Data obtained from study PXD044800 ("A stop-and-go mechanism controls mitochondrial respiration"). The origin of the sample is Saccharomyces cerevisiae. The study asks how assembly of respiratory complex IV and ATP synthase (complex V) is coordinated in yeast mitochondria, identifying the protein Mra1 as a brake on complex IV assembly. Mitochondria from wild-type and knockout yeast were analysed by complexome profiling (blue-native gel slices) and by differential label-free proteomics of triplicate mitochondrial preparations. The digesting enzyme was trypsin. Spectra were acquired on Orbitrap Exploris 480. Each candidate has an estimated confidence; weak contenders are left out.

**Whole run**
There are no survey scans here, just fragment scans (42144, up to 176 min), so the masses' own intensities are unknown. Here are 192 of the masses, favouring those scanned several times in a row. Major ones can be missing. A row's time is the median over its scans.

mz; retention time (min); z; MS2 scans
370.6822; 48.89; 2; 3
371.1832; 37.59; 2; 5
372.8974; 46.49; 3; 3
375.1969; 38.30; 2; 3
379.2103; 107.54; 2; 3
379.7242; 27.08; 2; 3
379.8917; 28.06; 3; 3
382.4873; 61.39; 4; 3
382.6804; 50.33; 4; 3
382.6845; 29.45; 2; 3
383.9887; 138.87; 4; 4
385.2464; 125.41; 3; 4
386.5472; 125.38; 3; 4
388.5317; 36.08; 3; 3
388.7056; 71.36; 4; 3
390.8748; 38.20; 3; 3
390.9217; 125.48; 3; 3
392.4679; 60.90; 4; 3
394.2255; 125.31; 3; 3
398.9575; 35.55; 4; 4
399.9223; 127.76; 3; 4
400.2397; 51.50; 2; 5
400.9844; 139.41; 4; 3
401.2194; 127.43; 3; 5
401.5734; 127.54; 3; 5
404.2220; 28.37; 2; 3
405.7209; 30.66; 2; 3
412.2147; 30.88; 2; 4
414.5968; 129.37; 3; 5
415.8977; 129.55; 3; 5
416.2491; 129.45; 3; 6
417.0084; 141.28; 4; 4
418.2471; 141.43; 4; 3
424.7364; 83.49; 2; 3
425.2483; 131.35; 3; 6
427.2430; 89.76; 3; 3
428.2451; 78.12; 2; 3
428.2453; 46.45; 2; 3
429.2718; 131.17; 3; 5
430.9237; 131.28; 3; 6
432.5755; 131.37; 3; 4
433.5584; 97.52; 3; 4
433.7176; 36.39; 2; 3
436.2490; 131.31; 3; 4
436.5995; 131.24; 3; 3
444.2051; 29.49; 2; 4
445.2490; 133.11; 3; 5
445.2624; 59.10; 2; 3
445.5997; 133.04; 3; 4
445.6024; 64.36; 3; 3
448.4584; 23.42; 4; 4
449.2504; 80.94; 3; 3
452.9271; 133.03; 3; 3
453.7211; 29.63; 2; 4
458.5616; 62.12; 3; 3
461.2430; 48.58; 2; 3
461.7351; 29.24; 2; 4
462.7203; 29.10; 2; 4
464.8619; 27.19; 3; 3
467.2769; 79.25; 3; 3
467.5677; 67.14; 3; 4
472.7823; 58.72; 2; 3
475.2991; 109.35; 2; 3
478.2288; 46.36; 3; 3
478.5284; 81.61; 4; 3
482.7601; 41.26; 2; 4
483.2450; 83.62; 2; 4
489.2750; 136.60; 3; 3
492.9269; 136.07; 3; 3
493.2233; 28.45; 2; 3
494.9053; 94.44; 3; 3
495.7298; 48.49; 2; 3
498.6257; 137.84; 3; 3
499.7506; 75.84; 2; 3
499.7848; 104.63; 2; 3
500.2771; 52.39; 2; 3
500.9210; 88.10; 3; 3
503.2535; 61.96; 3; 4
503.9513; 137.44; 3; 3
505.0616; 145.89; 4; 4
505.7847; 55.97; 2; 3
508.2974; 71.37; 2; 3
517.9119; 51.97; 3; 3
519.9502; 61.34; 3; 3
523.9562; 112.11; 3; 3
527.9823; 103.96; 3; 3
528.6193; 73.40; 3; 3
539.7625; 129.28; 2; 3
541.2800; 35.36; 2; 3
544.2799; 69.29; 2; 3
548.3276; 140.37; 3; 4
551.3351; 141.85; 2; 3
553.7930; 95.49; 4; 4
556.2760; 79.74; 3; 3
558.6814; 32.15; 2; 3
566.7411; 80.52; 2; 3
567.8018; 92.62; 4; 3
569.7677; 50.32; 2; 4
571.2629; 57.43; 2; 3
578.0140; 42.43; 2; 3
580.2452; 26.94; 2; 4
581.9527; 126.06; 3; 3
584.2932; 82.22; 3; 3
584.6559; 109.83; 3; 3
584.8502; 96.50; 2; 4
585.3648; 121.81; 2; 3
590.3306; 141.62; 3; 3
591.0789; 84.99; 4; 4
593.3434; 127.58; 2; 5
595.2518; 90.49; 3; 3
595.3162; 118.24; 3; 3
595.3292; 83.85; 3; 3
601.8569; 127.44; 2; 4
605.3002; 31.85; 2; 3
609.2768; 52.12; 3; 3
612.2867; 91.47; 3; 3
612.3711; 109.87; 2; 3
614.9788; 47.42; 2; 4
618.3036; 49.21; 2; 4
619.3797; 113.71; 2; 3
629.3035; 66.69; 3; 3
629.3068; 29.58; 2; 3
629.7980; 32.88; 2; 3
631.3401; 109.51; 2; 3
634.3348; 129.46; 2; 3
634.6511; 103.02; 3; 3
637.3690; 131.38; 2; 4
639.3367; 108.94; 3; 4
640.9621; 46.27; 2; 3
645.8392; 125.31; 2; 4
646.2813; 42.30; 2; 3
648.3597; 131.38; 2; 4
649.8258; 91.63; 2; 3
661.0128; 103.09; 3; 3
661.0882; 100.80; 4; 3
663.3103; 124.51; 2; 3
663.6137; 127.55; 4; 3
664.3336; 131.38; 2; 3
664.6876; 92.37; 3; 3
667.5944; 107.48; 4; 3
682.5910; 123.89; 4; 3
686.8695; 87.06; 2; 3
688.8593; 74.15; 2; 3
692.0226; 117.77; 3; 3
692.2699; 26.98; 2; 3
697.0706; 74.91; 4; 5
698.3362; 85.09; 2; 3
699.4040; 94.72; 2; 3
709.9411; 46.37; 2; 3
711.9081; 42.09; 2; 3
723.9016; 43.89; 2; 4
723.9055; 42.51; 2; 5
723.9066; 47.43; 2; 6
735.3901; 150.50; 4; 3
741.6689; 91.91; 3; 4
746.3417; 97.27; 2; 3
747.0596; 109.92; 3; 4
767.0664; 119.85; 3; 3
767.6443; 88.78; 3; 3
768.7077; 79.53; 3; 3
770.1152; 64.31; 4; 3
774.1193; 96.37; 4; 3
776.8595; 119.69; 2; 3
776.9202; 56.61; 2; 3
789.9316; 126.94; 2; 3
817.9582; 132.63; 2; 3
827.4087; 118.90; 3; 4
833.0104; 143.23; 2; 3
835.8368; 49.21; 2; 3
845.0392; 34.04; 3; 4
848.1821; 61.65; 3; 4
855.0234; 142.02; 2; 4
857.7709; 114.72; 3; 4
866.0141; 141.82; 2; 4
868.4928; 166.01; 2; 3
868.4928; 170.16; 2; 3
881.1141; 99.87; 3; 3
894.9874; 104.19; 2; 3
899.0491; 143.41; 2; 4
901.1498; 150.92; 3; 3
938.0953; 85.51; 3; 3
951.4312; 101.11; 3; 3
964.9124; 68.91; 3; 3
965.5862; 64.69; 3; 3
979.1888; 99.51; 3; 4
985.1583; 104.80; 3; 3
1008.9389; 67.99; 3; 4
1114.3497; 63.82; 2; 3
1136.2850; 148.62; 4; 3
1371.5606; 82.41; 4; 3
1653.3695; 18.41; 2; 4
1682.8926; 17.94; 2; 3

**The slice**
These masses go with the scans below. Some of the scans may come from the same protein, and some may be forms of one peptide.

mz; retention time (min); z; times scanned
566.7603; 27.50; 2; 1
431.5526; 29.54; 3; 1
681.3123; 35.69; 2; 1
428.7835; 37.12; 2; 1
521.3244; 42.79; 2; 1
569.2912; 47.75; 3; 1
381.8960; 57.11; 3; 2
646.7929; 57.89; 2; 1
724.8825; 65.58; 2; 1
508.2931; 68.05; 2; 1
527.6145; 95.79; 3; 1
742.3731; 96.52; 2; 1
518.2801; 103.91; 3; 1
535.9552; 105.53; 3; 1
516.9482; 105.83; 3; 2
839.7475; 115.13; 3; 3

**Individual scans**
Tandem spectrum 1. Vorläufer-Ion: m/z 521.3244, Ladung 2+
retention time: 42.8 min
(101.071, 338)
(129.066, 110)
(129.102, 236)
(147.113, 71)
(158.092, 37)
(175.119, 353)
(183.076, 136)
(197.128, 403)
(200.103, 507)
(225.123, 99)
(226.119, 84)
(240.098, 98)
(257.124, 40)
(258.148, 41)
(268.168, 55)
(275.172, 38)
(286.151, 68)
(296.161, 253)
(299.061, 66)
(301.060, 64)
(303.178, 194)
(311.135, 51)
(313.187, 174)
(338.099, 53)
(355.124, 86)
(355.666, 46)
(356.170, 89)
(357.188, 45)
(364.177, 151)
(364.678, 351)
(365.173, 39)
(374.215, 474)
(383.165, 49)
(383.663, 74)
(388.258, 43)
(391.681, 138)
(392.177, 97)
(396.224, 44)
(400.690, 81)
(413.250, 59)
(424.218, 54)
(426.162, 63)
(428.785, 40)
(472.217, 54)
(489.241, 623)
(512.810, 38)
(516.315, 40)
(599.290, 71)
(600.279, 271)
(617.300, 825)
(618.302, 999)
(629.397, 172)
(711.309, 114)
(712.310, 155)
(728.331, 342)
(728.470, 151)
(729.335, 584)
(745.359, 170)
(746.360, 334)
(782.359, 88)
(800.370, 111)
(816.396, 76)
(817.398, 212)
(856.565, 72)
Marked peaks: 147.113 -> y1+ +K, 275.172 -> y2+ +Q, 388.258 -> y3+ +L, 516.315 -> y4+ +Q, 629.397 -> y5+ +I, 728.470 -> y6+ +V, 856.565 -> y7+ +K, 428.785 -> y7++, 413.250 -> b4+, 129.102 -> y1-H2O+, 258.148 -> y2-NH3+, 396.224 -> b4-NH3+, 158.092 -> a2+, 512.810 -> prec-NH3++, 101.071 -> immonium Q
Rank 1: ANKVIQLQK
Posterior probability: 90%
Runners-up: none
Source protein: Cytochrome c oxidase subunit 7, mitochondrial (COX7, P10174)

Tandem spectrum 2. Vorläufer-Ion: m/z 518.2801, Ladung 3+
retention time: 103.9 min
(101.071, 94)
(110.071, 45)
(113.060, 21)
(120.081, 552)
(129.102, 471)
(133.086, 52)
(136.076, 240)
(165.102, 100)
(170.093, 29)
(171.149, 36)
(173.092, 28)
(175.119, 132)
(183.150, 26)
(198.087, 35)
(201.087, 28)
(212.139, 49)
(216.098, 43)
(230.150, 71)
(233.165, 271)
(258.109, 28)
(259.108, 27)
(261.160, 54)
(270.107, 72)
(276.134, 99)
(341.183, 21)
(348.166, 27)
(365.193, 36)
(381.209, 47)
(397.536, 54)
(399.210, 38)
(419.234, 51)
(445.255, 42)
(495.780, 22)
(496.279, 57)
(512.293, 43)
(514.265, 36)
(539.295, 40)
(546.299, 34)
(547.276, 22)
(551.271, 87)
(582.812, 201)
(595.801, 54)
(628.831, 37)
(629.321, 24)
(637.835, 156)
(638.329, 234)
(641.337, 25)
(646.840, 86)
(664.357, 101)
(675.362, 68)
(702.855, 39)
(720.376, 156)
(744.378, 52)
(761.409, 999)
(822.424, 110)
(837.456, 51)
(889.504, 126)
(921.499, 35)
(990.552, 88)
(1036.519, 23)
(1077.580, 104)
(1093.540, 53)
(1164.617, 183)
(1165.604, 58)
Marked peaks: 175.119 -> y1+ +R, 365.193 -> y2+ +W(kyn), 551.271 -> y3+ +W, 664.357 -> y4+ +L, 761.409 -> y5+ +P, 381.209 -> y5++, 889.504 -> y6+ +K, 445.255 -> y6++, 990.552 -> y7+ +T, 495.780 -> y7++, 1077.580 -> y8+ +S, 539.295 -> y8++, 1164.617 -> y9+ +S, 582.812 -> y9++, 646.840 -> y10++ +Q, 720.376 -> y11++ +F, 261.160 -> b2+ +IF, 348.166 -> y2-NH3+, 744.378 -> y5-NH3+, 637.835 -> y10-H2O++, 638.329 -> y10-NH3++, 233.165 -> a2+, 198.087 -> int QS-H2O, 212.139 -> int TK-H2O, 216.098 -> int QS, 230.150 -> int TK, 276.134 -> int FQ, 101.071 -> immonium Q, 120.081 -> immonium F
Rank 1: IFQSSTKPLWW(kyn)R
Posterior probability: 90%
Runners-up: none
Source protein: Cytochrome c oxidase subunit 7, mitochondrial (COX7, P10174)

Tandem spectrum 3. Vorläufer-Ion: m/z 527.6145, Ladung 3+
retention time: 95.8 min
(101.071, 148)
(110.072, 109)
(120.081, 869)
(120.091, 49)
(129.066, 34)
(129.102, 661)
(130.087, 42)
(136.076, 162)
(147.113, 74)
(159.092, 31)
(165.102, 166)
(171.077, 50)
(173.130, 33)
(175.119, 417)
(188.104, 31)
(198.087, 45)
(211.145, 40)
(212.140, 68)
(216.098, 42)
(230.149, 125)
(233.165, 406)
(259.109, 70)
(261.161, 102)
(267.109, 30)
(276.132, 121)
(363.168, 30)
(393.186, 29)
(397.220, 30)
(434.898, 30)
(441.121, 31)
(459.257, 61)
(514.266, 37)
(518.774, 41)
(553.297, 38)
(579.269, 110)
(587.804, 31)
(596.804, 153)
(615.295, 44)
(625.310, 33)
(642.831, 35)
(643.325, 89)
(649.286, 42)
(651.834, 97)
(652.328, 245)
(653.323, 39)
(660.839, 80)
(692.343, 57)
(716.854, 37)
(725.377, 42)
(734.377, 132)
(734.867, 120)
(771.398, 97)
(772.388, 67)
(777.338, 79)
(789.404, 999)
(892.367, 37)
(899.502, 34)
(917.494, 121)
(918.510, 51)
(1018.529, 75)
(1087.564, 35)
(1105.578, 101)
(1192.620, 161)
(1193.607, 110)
Compared with scan 2, the neutral mass is about 28.00 Da heavier. Shared peaks include scan 2's b2+ and y1+. Shifted by that mass: that scan's y2+ to 393.186, y3+ to 579.269, y4+ to 692.343, y5+ to 789.404, y6+ to 917.494.
Marked peaks: 175.119 -> y1+ +R, 393.186 -> y2+ +W(diox), 579.269 -> y3+ +W, 692.343 -> y4+ +L, 789.404 -> y5+ +P, 917.494 -> y6+ +K, 459.257 -> y6++, 1018.529 -> y7+ +T, 1105.578 -> y8+ +S, 553.297 -> y8++, 1192.620 -> y9+ +S, 596.804 -> y9++, 660.839 -> y10++ +Q, 734.377 -> y11++ +F, 261.161 -> b2+ +IF, 772.388 -> y5-NH3+, 1087.564 -> y8-H2O+, 587.804 -> y9-H2O++, 651.834 -> y10-H2O++, 652.328 -> y10-NH3++, 725.377 -> y11-H2O++, 233.165 -> a2+, 188.104 -> int QS-CO, 198.087 -> int QS-H2O, 211.145 -> int PL, 212.140 -> int TK-H2O, 216.098 -> int QS, 230.149 -> int TK, 276.132 -> int FQ, 363.168 -> int FQS, 397.220 -> int PLW, 615.295 -> int PLWW(diox), 101.071 -> immonium Q, 120.081 -> immonium F, 159.092 -> immonium W
Rank 1: IFQSSTKPLWW(diox)R
Posterior probability: 85%
Runners-up: IFQSSTKPLW(diox)WR (prob. 5%)
The peaks do not settle the modification site.
Source protein: Cytochrome c oxidase subunit 7, mitochondrial (COX7, P10174)

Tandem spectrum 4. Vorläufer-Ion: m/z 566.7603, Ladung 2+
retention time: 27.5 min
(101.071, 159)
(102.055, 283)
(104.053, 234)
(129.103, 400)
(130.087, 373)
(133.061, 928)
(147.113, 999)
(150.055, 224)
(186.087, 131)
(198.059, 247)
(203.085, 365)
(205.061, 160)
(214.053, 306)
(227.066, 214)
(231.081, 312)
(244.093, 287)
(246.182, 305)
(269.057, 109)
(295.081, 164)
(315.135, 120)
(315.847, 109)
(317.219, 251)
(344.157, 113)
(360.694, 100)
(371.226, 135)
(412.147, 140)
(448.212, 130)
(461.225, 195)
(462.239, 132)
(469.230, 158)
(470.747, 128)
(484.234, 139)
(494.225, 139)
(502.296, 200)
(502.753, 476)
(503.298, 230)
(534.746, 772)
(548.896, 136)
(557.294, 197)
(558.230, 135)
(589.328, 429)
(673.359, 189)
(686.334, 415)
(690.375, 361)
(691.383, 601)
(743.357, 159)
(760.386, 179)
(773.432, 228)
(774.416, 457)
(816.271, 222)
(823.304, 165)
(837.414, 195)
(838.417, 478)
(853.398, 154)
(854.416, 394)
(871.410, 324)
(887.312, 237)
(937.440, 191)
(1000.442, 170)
Marked peaks: 133.061 -> y1+ +N, 371.226 -> b3+ +KLE, 557.294 -> b5+ +DA, 686.334 -> b6+ +E, 743.357 -> b7+ +G, 871.410 -> b8+ +Q, 1000.442 -> b9+ +E, 244.093 -> y2-H2O+, 469.230 -> b4-NH3+, 853.398 -> b8-H2O+, 101.071 -> immonium Q, 102.055 -> immonium E
Rank 1: KLEDAEGQEN
Posterior probability: 99%
Runners-up: none
Source protein: Single-stranded DNA-binding protein RIM1, mitochondrial (RIM1, P32445)

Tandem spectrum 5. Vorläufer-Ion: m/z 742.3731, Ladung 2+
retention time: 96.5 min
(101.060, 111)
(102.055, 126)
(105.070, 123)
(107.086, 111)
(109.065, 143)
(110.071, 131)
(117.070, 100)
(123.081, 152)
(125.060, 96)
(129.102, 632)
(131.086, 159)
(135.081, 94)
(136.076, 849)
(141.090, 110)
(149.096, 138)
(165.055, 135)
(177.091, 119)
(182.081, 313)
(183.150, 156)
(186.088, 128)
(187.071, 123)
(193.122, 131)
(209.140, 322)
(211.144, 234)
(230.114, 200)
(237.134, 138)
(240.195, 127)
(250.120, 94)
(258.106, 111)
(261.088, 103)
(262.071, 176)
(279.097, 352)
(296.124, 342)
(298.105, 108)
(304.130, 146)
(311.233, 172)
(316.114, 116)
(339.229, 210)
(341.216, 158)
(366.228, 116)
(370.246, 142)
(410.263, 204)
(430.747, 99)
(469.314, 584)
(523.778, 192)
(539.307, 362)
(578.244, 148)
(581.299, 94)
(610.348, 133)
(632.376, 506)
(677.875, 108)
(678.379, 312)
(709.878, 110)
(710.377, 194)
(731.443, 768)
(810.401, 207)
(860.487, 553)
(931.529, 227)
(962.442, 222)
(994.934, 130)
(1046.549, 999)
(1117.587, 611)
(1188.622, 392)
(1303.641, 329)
Marked peaks: 182.081 -> y1+ +Y, 296.124 -> y2+ +N, 370.246 -> b4+, 469.314 -> b5+ +V, 632.376 -> b6+ +Y, 731.443 -> b7+ +V, 366.228 -> b7++, 860.487 -> b8+ +E, 430.747 -> b8++, 931.529 -> b9+ +A, 1046.549 -> b10+ +D, 523.778 -> b10++, 1117.587 -> b11+ +A, 1188.622 -> b12+ +A, 279.097 -> y2-NH3+, 186.088 -> int AN, 187.071 -> int AD, 258.106 -> int ADA, 298.105 -> int EAD-H2O, 316.114 -> int EAD, 341.216 -> int GALV, 102.055 -> immonium E, 136.076 -> immonium Y
Rank 1: KGALVYVEADAANY
Posterior probability: 99%
Runners-up: none
Source protein: Single-stranded DNA-binding protein RIM1, mitochondrial (RIM1, P32445)

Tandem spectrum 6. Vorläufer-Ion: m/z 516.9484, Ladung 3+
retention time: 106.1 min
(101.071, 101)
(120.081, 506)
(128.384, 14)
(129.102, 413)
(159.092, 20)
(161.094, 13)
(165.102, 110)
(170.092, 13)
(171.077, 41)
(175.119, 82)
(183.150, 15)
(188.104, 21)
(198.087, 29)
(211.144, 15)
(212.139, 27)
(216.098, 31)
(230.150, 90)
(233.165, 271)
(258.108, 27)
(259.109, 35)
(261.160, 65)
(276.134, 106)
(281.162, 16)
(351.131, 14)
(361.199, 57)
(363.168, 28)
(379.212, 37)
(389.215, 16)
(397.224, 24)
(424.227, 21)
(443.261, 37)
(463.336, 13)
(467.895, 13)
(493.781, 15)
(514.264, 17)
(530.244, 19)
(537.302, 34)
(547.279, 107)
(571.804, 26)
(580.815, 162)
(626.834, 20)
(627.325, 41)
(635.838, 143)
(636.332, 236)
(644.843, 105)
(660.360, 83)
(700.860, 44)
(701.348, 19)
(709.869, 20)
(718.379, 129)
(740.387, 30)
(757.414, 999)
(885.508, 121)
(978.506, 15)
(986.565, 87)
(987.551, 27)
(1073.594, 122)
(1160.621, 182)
Compared with scan 2, this peptide measures about 4.00 Da lighter. The peaks in common include that scan's b2+ and y1+. Moved by the same mass, divided by the ion's charge: scan 2's y2+ to 361.199, y3+ to 547.279, y4+ to 660.360, y5+ to 757.414, y5++ to 379.212.
Marked peaks: 175.119 -> y1+ +R, 361.199 -> y2+ +W, 547.279 -> y3+ +W, 660.360 -> y4+ +L, 757.414 -> y5+ +P, 379.212 -> y5++, 885.508 -> y6+ +K, 443.261 -> y6++, 986.565 -> y7+ +T, 493.781 -> y7++, 1073.594 -> y8+ +S, 537.302 -> y8++, 1160.621 -> y9+ +S, 580.815 -> y9++, 644.843 -> y10++ +Q, 718.379 -> y11++ +F, 261.160 -> b2+ +IF, 389.215 -> b3+ +Q, 530.244 -> y3-NH3+, 740.387 -> y5-NH3+, 571.804 -> y9-H2O++, 635.838 -> y10-H2O++, 636.332 -> y10-NH3++, 709.869 -> y11-NH3++, 233.165 -> a2+, 183.150 -> int PL-CO, 188.104 -> int QS-CO, 198.087 -> int QS-H2O, 211.144 -> int PL, 212.139 -> int TK-H2O, 216.098 -> int QS, 230.150 -> int TK, 276.134 -> int FQ, 363.168 -> int FQS, 397.224 -> int PLW, 101.071 -> immonium Q, 120.081 -> immonium F, 159.092 -> immonium W
Rank 1: IFQSSTKPLWWR
Posterior probability: 99%
Runners-up: none
Source protein: Cytochrome c oxidase subunit 7, mitochondrial (COX7, P10174)

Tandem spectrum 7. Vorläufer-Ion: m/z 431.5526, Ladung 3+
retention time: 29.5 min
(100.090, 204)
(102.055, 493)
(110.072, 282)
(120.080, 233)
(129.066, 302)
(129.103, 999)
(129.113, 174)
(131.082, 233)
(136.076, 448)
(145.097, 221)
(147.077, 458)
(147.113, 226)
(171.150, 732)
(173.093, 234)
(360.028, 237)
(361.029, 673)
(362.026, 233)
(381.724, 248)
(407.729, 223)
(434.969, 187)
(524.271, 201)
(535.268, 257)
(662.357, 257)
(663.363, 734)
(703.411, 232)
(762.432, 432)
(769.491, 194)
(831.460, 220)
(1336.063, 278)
Marked peaks: no ion series assigned
Rank 1: unidentified

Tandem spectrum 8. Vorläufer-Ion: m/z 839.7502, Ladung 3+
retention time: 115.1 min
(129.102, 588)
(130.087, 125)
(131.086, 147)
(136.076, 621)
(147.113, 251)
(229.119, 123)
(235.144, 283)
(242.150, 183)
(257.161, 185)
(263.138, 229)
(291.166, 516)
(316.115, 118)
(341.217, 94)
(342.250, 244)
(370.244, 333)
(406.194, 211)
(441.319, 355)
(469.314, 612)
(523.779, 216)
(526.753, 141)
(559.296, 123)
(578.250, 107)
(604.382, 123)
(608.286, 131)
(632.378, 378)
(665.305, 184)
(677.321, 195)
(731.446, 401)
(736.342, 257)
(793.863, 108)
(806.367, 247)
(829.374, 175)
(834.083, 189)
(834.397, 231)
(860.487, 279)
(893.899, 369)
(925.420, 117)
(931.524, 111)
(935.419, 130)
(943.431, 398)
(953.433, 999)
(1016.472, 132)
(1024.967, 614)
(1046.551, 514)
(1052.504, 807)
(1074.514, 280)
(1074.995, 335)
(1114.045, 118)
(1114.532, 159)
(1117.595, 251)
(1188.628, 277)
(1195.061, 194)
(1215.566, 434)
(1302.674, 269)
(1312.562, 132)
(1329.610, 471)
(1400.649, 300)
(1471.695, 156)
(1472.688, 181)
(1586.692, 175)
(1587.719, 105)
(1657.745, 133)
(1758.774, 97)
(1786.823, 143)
Compared with scan 5, this peptide measures about 1033.50 Da heavier. The peaks in common include scan 5's b6+, b7+, b8+, b9+, b10+, b10++, b11+ and b12+. Moved by the same mass: that scan's y1+ to 1215.566 (y10+ here), y2+ to 1329.610 (y11+ here).
Marked peaks: 147.113 -> y1+ +K, 291.166 -> y3+ +GS, 406.194 -> y4+ +D, 677.321 -> y6+ +RD, 806.367 -> y7+ +E, 953.433 -> y8+ +F, 1052.504 -> y9+ +V, 526.753 -> y9++, 1215.566 -> y10+ +Y, 608.286 -> y10++, 1329.610 -> y11+ +N, 665.305 -> y11++, 1400.649 -> y12+ +A, 1471.695 -> y13+ +A, 736.342 -> y13++, 1586.692 -> y14+ +D, 793.863 -> y14++, 1657.745 -> y15+ +A, 829.374 -> y15++, 893.899 -> y16++ +E, 943.431 -> y17++ +V, 1024.967 -> y18++ +Y, 1195.061 -> y22++, 257.161 -> b3+ +KGA, 370.244 -> b4+ +L, 469.314 -> b5+ +V, 632.378 -> b6+ +Y, 731.446 -> b7+ +V, 860.487 -> b8+ +E, 931.524 -> b9+ +A, 1046.551 -> b10+ +D, 523.779 -> b10++, 1117.595 -> b11+ +A, 559.296 -> b11++, 1188.628 -> b12+ +A, 1302.674 -> b13+ +N, 1114.045 -> b20++, 129.102 -> y1-H2O+, 130.087 -> y1-NH3+, 935.419 -> y8-H2O+, 342.250 -> a4+, 441.319 -> a5+, 604.382 -> a6+, 229.119 -> int VE, 235.144 -> int VY-CO, 242.150 -> int GAL, 263.138 -> int VY, 316.115 -> int EAD, 341.217 -> int GALV, 136.076 -> immonium Y, 1472.688 -> y13+ isotope
Rank 1: KGALVYVEADAANYVFERDDGSK
Posterior probability: 99%
Runners-up: none
Source protein: Single-stranded DNA-binding protein RIM1, mitochondrial (RIM1, P32445)

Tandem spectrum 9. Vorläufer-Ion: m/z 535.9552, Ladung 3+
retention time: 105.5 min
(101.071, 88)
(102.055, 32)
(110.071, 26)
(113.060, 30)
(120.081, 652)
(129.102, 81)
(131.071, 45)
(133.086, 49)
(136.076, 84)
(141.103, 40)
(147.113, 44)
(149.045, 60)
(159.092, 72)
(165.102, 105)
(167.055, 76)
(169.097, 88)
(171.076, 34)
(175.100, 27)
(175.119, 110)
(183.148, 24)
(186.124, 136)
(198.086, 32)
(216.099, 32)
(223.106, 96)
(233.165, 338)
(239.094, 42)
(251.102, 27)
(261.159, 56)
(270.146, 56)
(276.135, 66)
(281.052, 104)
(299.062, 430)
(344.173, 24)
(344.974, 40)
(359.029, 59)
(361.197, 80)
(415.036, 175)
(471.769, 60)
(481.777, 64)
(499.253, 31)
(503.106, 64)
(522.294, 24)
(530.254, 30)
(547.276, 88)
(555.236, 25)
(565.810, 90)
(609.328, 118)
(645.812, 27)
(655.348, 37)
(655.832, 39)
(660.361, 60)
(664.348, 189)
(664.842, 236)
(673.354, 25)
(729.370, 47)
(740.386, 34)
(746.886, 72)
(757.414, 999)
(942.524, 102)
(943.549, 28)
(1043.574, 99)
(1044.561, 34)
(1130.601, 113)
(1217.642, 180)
Relative to scan 6, this peptide measures about 57.02 Da heavier. Recurring here: scan 6's b2+, y1+, y2+, y3+, y4+ and y5+. Shifted by that mass, divided by the ion's charge: that scan's y6+ to 942.524, y6++ to 471.769, y7+ to 1043.574, y7++ to 522.294, y8+ to 1130.601.
Marked peaks: 175.119 -> y1+ +R, 361.197 -> y2+ +W, 547.276 -> y3+ +W, 660.361 -> y4+ +L, 757.414 -> y5+ +P, 942.524 -> y6+ +K(cam), 471.769 -> y6++, 1043.574 -> y7+ +T, 522.294 -> y7++, 1130.601 -> y8+ +S, 565.810 -> y8++, 1217.642 -> y9+ +S, 609.328 -> y9++, 673.354 -> y10++ +Q, 746.886 -> y11++ +F, 261.159 -> b2+ +IF, 344.173 -> y2-NH3+, 530.254 -> y3-NH3+, 740.386 -> y5-NH3+, 664.348 -> y10-H2O++, 664.842 -> y10-NH3++, 233.165 -> a2+, 198.086 -> int QS-H2O, 216.099 -> int QS, 276.135 -> int FQ, 101.071 -> immonium Q, 120.081 -> immonium F, 159.092 -> immonium W
Rank 1: IFQSSTK(cam)PLWWR
Posterior probability: 90%
Runners-up: none
Source protein: Cytochrome c oxidase subunit 7, mitochondrial (COX7, P10174)

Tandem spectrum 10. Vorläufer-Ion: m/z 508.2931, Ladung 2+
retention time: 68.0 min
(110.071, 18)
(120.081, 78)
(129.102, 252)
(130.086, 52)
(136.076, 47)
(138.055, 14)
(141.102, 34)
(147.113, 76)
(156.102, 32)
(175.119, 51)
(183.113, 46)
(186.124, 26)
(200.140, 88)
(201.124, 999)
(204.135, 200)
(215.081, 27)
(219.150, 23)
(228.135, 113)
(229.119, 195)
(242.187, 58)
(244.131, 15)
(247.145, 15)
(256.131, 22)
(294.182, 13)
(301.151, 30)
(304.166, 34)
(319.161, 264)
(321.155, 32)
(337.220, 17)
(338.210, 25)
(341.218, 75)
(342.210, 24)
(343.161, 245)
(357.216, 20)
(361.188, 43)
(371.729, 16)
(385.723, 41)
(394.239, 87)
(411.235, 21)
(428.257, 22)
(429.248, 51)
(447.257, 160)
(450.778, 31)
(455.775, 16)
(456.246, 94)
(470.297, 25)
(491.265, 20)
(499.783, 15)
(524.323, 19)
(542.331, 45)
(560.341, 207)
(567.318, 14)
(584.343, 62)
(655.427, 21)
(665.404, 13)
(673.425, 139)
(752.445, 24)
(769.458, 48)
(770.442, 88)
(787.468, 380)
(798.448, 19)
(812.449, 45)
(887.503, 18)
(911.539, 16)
Marked peaks: 147.113 -> y1+ +K, 204.135 -> y2+ +G, 319.161 -> y3+ +N(deam), 447.257 -> y4+ +K, 560.341 -> y5+ +L, 673.425 -> y6+ +L, 337.220 -> y6++, 787.468 -> y7+ +N, 394.239 -> y7++, 450.778 -> y8++ +I, 229.119 -> b2+ +DI, 343.161 -> b3+ +N, 456.246 -> b4+ +L, 812.449 -> b7+ +LKN(deam), 129.102 -> y1-H2O+, 130.086 -> y1-NH3+, 186.124 -> y2-H2O+, 301.151 -> y3-H2O+, 429.248 -> y4-H2O+, 770.442 -> y7-NH3+, 385.723 -> y7-NH3++, 201.124 -> a2+, 499.783 -> prec-NH3++, 200.140 -> int IN-CO, 228.135 -> int IN, 242.187 -> int LK, 244.131 -> int KN(deam), 341.218 -> int INL, 357.216 -> int LKN(deam), 470.297 -> int LLKN(deam)
Rank 1: DINLLKN(deam)GK
Posterior probability: 99%
Runners-up: none
Source protein: Single-stranded DNA-binding protein RIM1, mitochondrial (RIM1, P32445)

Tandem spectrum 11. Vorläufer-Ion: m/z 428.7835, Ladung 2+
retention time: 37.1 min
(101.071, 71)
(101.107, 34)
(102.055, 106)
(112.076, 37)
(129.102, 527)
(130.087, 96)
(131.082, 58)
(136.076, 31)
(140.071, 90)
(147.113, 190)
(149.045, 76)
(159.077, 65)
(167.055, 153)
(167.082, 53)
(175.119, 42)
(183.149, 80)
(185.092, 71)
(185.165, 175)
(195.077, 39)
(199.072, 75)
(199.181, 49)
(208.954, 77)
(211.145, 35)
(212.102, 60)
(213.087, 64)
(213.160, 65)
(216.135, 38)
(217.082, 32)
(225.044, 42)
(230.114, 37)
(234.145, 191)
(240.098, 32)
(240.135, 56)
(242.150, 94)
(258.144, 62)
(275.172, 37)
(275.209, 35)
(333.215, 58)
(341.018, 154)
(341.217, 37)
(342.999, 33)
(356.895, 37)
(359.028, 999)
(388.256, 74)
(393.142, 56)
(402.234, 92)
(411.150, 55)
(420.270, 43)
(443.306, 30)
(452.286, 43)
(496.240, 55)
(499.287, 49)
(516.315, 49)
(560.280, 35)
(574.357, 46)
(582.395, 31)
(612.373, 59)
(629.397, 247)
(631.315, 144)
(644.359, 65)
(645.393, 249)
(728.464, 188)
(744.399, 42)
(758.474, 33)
Compared with scan 1, the neutral mass is about 185.08 Da lighter. Shared peaks include scan 1's y1+, y2+, y3+, y4+, y5+ and y6+.
Marked peaks: 147.113 -> y1+ +K, 275.172 -> y2+ +Q, 388.256 -> y3+ +L, 516.315 -> y4+ +Q, 629.397 -> y5+ +I, 728.464 -> y6+ +V, 582.395 -> b5+, 129.102 -> y1-H2O+, 130.087 -> y1-NH3+, 258.144 -> y2-NH3+, 499.287 -> y4-NH3+, 612.373 -> y5-NH3+, 211.145 -> b2-NH3+, 452.286 -> b4-NH3+, 101.107 -> a1+, 420.270 -> prec-NH3++, 341.217 -> int VIQ, 101.071 -> immonium Q
Rank 1: KVIQLQK
Posterior probability: 99%
Runners-up: none
Source protein: Cytochrome c oxidase subunit 7, mitochondrial (COX7, P10174)

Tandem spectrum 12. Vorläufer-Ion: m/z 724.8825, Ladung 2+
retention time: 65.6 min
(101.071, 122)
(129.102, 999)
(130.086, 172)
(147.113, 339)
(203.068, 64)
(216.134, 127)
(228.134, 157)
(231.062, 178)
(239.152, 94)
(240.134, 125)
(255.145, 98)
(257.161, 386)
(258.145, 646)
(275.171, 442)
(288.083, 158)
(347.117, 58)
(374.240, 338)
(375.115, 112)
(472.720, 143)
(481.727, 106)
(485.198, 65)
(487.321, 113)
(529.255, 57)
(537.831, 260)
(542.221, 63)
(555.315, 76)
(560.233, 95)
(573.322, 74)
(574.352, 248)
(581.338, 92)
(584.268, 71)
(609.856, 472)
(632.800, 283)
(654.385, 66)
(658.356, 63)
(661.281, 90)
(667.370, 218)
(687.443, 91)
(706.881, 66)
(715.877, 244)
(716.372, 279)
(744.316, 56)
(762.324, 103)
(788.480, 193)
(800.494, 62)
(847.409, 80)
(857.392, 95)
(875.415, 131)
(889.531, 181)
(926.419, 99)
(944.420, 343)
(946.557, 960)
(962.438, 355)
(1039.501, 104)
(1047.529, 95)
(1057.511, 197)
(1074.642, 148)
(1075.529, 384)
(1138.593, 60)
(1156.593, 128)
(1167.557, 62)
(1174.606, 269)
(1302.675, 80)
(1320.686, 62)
Marked peaks: 147.113 -> y1+ +K, 275.171 -> y2+ +Q, 374.240 -> y3+ +V, 487.321 -> y4+ +L, 574.352 -> y5+ +S, 687.443 -> y6+ +L, 788.480 -> y7+ +T, 889.531 -> y8+ +T, 946.557 -> y9+ +G, 1074.642 -> y10+ +K, 537.831 -> y10++, 581.338 -> y11++ +S, 609.856 -> y12++ +G, 667.370 -> y13++ +D, 231.062 -> b2+ +DD, 288.083 -> b3+ +G, 375.115 -> b4+ +S, 560.233 -> b6+ +KG, 661.281 -> b7+ +T, 762.324 -> b8+ +T, 875.415 -> b9+ +L, 962.438 -> b10+ +S, 481.727 -> b10++, 1075.529 -> b11+ +L, 1174.606 -> b12+ +V, 1302.675 -> b13+ +Q, 129.102 -> y1-H2O+, 130.086 -> y1-NH3+, 257.161 -> y2-H2O+, 258.145 -> y2-NH3+, 658.356 -> y13-H2O++, 485.198 -> b5-H2O+, 542.221 -> b6-H2O+, 744.316 -> b8-H2O+, 857.392 -> b9-H2O+, 944.420 -> b10-H2O+, 472.720 -> b10-H2O++, 1057.511 -> b11-H2O+, 529.255 -> b11-H2O++, 1156.593 -> b12-H2O+, 203.068 -> a2+, 1047.529 -> a11+, 715.877 -> prec-H2O++, 716.372 -> prec-NH3++, 216.134 -> int SK, 228.134 -> int VQ, 101.071 -> immonium Q
Rank 1: DDGSKGTTLSLVQK
Posterior probability: 99%
Runners-up: none
Source protein: Single-stranded DNA-binding protein RIM1, mitochondrial (RIM1, P32445)

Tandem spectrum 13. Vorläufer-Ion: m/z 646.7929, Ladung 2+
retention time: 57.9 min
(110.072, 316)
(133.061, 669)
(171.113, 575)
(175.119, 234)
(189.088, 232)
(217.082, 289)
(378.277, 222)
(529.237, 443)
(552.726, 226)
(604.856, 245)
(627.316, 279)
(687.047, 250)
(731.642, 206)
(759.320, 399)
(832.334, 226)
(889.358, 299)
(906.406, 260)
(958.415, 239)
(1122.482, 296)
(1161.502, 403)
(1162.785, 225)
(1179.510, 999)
Marked peaks: 133.061 -> y1+ +N, 529.237 -> y5+, 759.320 -> y7+ +TE, 906.406 -> y8+ +F, 1122.482 -> y10+ +SE, 1179.510 -> y11+ +G, 171.113 -> b2+ +IG, 889.358 -> y8-NH3+, 552.726 -> y10-H2O++, 1161.502 -> y11-H2O+, 189.088 -> int TS, 217.082 -> int SE, 110.072 -> immonium H
Rank 1: IGSEFTEHTSAN
Posterior probability: 99%
Runners-up: none
Source protein: Single-stranded DNA-binding protein RIM1, mitochondrial (RIM1, P32445)

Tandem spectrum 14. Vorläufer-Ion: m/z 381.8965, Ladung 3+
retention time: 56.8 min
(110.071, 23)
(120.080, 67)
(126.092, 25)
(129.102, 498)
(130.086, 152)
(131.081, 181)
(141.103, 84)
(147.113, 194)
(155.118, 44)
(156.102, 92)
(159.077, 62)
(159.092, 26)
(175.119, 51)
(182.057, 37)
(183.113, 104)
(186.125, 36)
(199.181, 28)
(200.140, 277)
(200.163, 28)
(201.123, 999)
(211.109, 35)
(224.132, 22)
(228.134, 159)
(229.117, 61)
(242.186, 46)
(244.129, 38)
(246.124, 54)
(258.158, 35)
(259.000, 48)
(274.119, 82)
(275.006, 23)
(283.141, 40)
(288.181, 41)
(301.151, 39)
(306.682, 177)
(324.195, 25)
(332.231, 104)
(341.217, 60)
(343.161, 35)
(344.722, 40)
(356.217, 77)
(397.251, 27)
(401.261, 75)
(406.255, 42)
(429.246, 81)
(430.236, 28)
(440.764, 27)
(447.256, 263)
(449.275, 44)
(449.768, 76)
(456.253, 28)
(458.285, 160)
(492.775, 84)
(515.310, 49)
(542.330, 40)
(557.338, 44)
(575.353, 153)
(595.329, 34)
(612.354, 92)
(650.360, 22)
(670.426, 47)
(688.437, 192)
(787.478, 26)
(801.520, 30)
Against scan 10, this peptide measures about 128.10 Da heavier. Recurring here: that scan's b2+, b3+ and y1+. Shifted by that mass: that scan's y2+ to 332.231 (y3+ here), y3+ to 447.256 (y4+ here), y4+ to 575.353 (y5+ here), y5+ to 688.437 (y6+ here), y6+ to 801.520 (y7+ here).
Marked peaks: 147.113 -> y1+ +K, 332.231 -> y3+ +GK, 447.256 -> y4+ +N(deam), 224.132 -> y4++, 575.353 -> y5+ +K, 288.181 -> y5++, 688.437 -> y6+ +L, 344.722 -> y6++, 801.520 -> y7+ +L, 401.261 -> y7++, 458.285 -> y8++ +N, 229.117 -> b2+ +DI, 343.161 -> b3+ +N, 129.102 -> y1-H2O+, 130.086 -> y1-NH3+, 429.246 -> y4-H2O+, 449.768 -> y8-NH3++, 211.109 -> b2-H2O+, 201.123 -> a2+, 186.125 -> int GK, 200.140 -> int IN-CO, 228.134 -> int IN, 242.186 -> int LK, 244.129 -> int KN(deam), 301.151 -> int KN(deam)G, 341.217 -> int INL
Rank 1: DINLLKN(deam)GKK
Posterior probability: 99%
Runners-up: none
Source protein: Single-stranded DNA-binding protein RIM1, mitochondrial (RIM1, P32445)

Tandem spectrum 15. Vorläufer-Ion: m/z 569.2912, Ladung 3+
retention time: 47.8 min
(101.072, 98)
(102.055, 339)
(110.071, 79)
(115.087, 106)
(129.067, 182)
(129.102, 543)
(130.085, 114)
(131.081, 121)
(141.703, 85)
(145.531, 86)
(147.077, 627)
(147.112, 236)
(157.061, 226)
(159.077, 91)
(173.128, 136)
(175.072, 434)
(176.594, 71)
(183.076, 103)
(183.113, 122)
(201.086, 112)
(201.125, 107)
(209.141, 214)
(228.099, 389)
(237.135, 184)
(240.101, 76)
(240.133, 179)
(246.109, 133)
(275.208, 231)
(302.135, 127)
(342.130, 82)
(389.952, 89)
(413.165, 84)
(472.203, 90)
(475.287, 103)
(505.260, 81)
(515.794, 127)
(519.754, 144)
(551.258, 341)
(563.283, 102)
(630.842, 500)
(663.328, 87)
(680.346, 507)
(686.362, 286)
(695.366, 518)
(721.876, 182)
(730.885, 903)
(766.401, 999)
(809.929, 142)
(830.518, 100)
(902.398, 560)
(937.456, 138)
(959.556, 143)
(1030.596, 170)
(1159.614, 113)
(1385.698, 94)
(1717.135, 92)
Marked peaks: 147.112 -> y1+ +K, 275.208 -> y2+ +K, 475.287 -> y4+ +AE, 830.518 -> y7+ +KQV, 959.556 -> y8+ +E, 1030.596 -> y9+ +A, 515.794 -> y9++, 630.842 -> y11++ +TE, 695.366 -> y12++ +E, 730.885 -> y13++ +A, 766.401 -> y14++ +A, 809.929 -> y15++ +S, 175.072 -> b2+ +SS, 246.109 -> b3+ +A, 129.102 -> y1-H2O+, 130.085 -> y1-NH3+, 686.362 -> y12-H2O++, 721.876 -> y13-H2O++, 157.061 -> b2-H2O+, 228.099 -> b3-H2O+, 147.077 -> a2+, 563.283 -> prec-H2O+++, 131.081 -> int SA-CO, 159.077 -> int SA, 183.076 -> int AE-H2O, 201.086 -> int AE, 302.135 -> int AET, 101.072 -> immonium Q, 102.055 -> immonium E
Rank 1: SSAAETEAEKQVAEKK
Posterior probability: 99%
Runners-up: none
Source protein: Mitochondrial distribution and morphology protein 38 (MDM38, Q08179)

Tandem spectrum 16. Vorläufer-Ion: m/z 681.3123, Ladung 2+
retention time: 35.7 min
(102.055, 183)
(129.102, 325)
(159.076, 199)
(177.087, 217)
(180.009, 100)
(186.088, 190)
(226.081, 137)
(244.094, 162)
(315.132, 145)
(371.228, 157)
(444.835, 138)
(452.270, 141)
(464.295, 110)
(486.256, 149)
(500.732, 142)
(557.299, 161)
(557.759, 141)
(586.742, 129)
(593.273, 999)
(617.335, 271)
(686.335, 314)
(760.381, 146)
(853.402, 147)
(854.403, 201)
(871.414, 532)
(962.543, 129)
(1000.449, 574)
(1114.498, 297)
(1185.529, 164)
Relative to scan 4, the neutral mass is about 229.10 Da heavier. Recurring here: scan 4's b3+, b5+, b6+, b8+ and b9+.
Marked peaks: 177.087 -> y2+ +AS, 371.228 -> b3+ +KLE, 486.256 -> b4+ +D, 557.299 -> b5+ +A, 686.335 -> b6+ +E, 871.414 -> b8+ +GQ, 1000.449 -> b9+ +E, 500.732 -> b9++, 1114.498 -> b10+ +N, 557.759 -> b10++, 1185.529 -> b11+ +A, 593.273 -> b11++, 159.076 -> y2-H2O+, 853.402 -> b8-H2O+, 186.088 -> int GQ, 226.081 -> int EN-H2O, 244.094 -> int EN, 315.132 -> int EGQ, 102.055 -> immonium E
Rank 1: KLEDAEGQENAAS
Posterior probability: 99%
Runners-up: none
Source protein: Single-stranded DNA-binding protein RIM1, mitochondrial (RIM1, P32445)

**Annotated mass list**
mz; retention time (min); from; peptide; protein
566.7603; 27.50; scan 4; KLEDAEGQEN; RIM1
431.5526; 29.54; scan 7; unknown; -
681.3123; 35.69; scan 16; KLEDAEGQENAAS; RIM1
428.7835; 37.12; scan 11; KVIQLQK; COX7
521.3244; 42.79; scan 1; ANKVIQLQK; COX7
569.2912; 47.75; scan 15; SSAAETEAEKQVAEKK; MDM38
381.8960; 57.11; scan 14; DINLLKN(deam)GKK; RIM1
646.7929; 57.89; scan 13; IGSEFTEHTSAN; RIM1
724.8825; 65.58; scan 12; DDGSKGTTLSLVQK; RIM1
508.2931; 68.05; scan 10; DINLLKN(deam)GK; RIM1
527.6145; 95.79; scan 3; IFQSSTKPLWW(diox)R (site uncertain); COX7
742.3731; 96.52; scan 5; KGALVYVEADAANY; RIM1
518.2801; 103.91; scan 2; IFQSSTKPLWW(kyn)R; COX7
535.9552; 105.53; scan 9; IFQSSTK(cam)PLWWR; COX7
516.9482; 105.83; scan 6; IFQSSTKPLWWR; COX7
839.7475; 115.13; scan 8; KGALVYVEADAANYVFERDDGSK; RIM1

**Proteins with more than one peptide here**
- Scans 1, 2, 3, 6, 9 and 11: 3 peptides of Cytochrome c oxidase subunit 7, mitochondrial (COX7, P10174). These scans cover residues 2-22 of its 60 residues.
- Scans 4, 5, 8, 10, 12, 13, 14 and 16: 8 peptides of Single-stranded DNA-binding protein RIM1, mitochondrial (RIM1, P32445). These scans cover residues 28-39 and 80-133 of its 135 residues.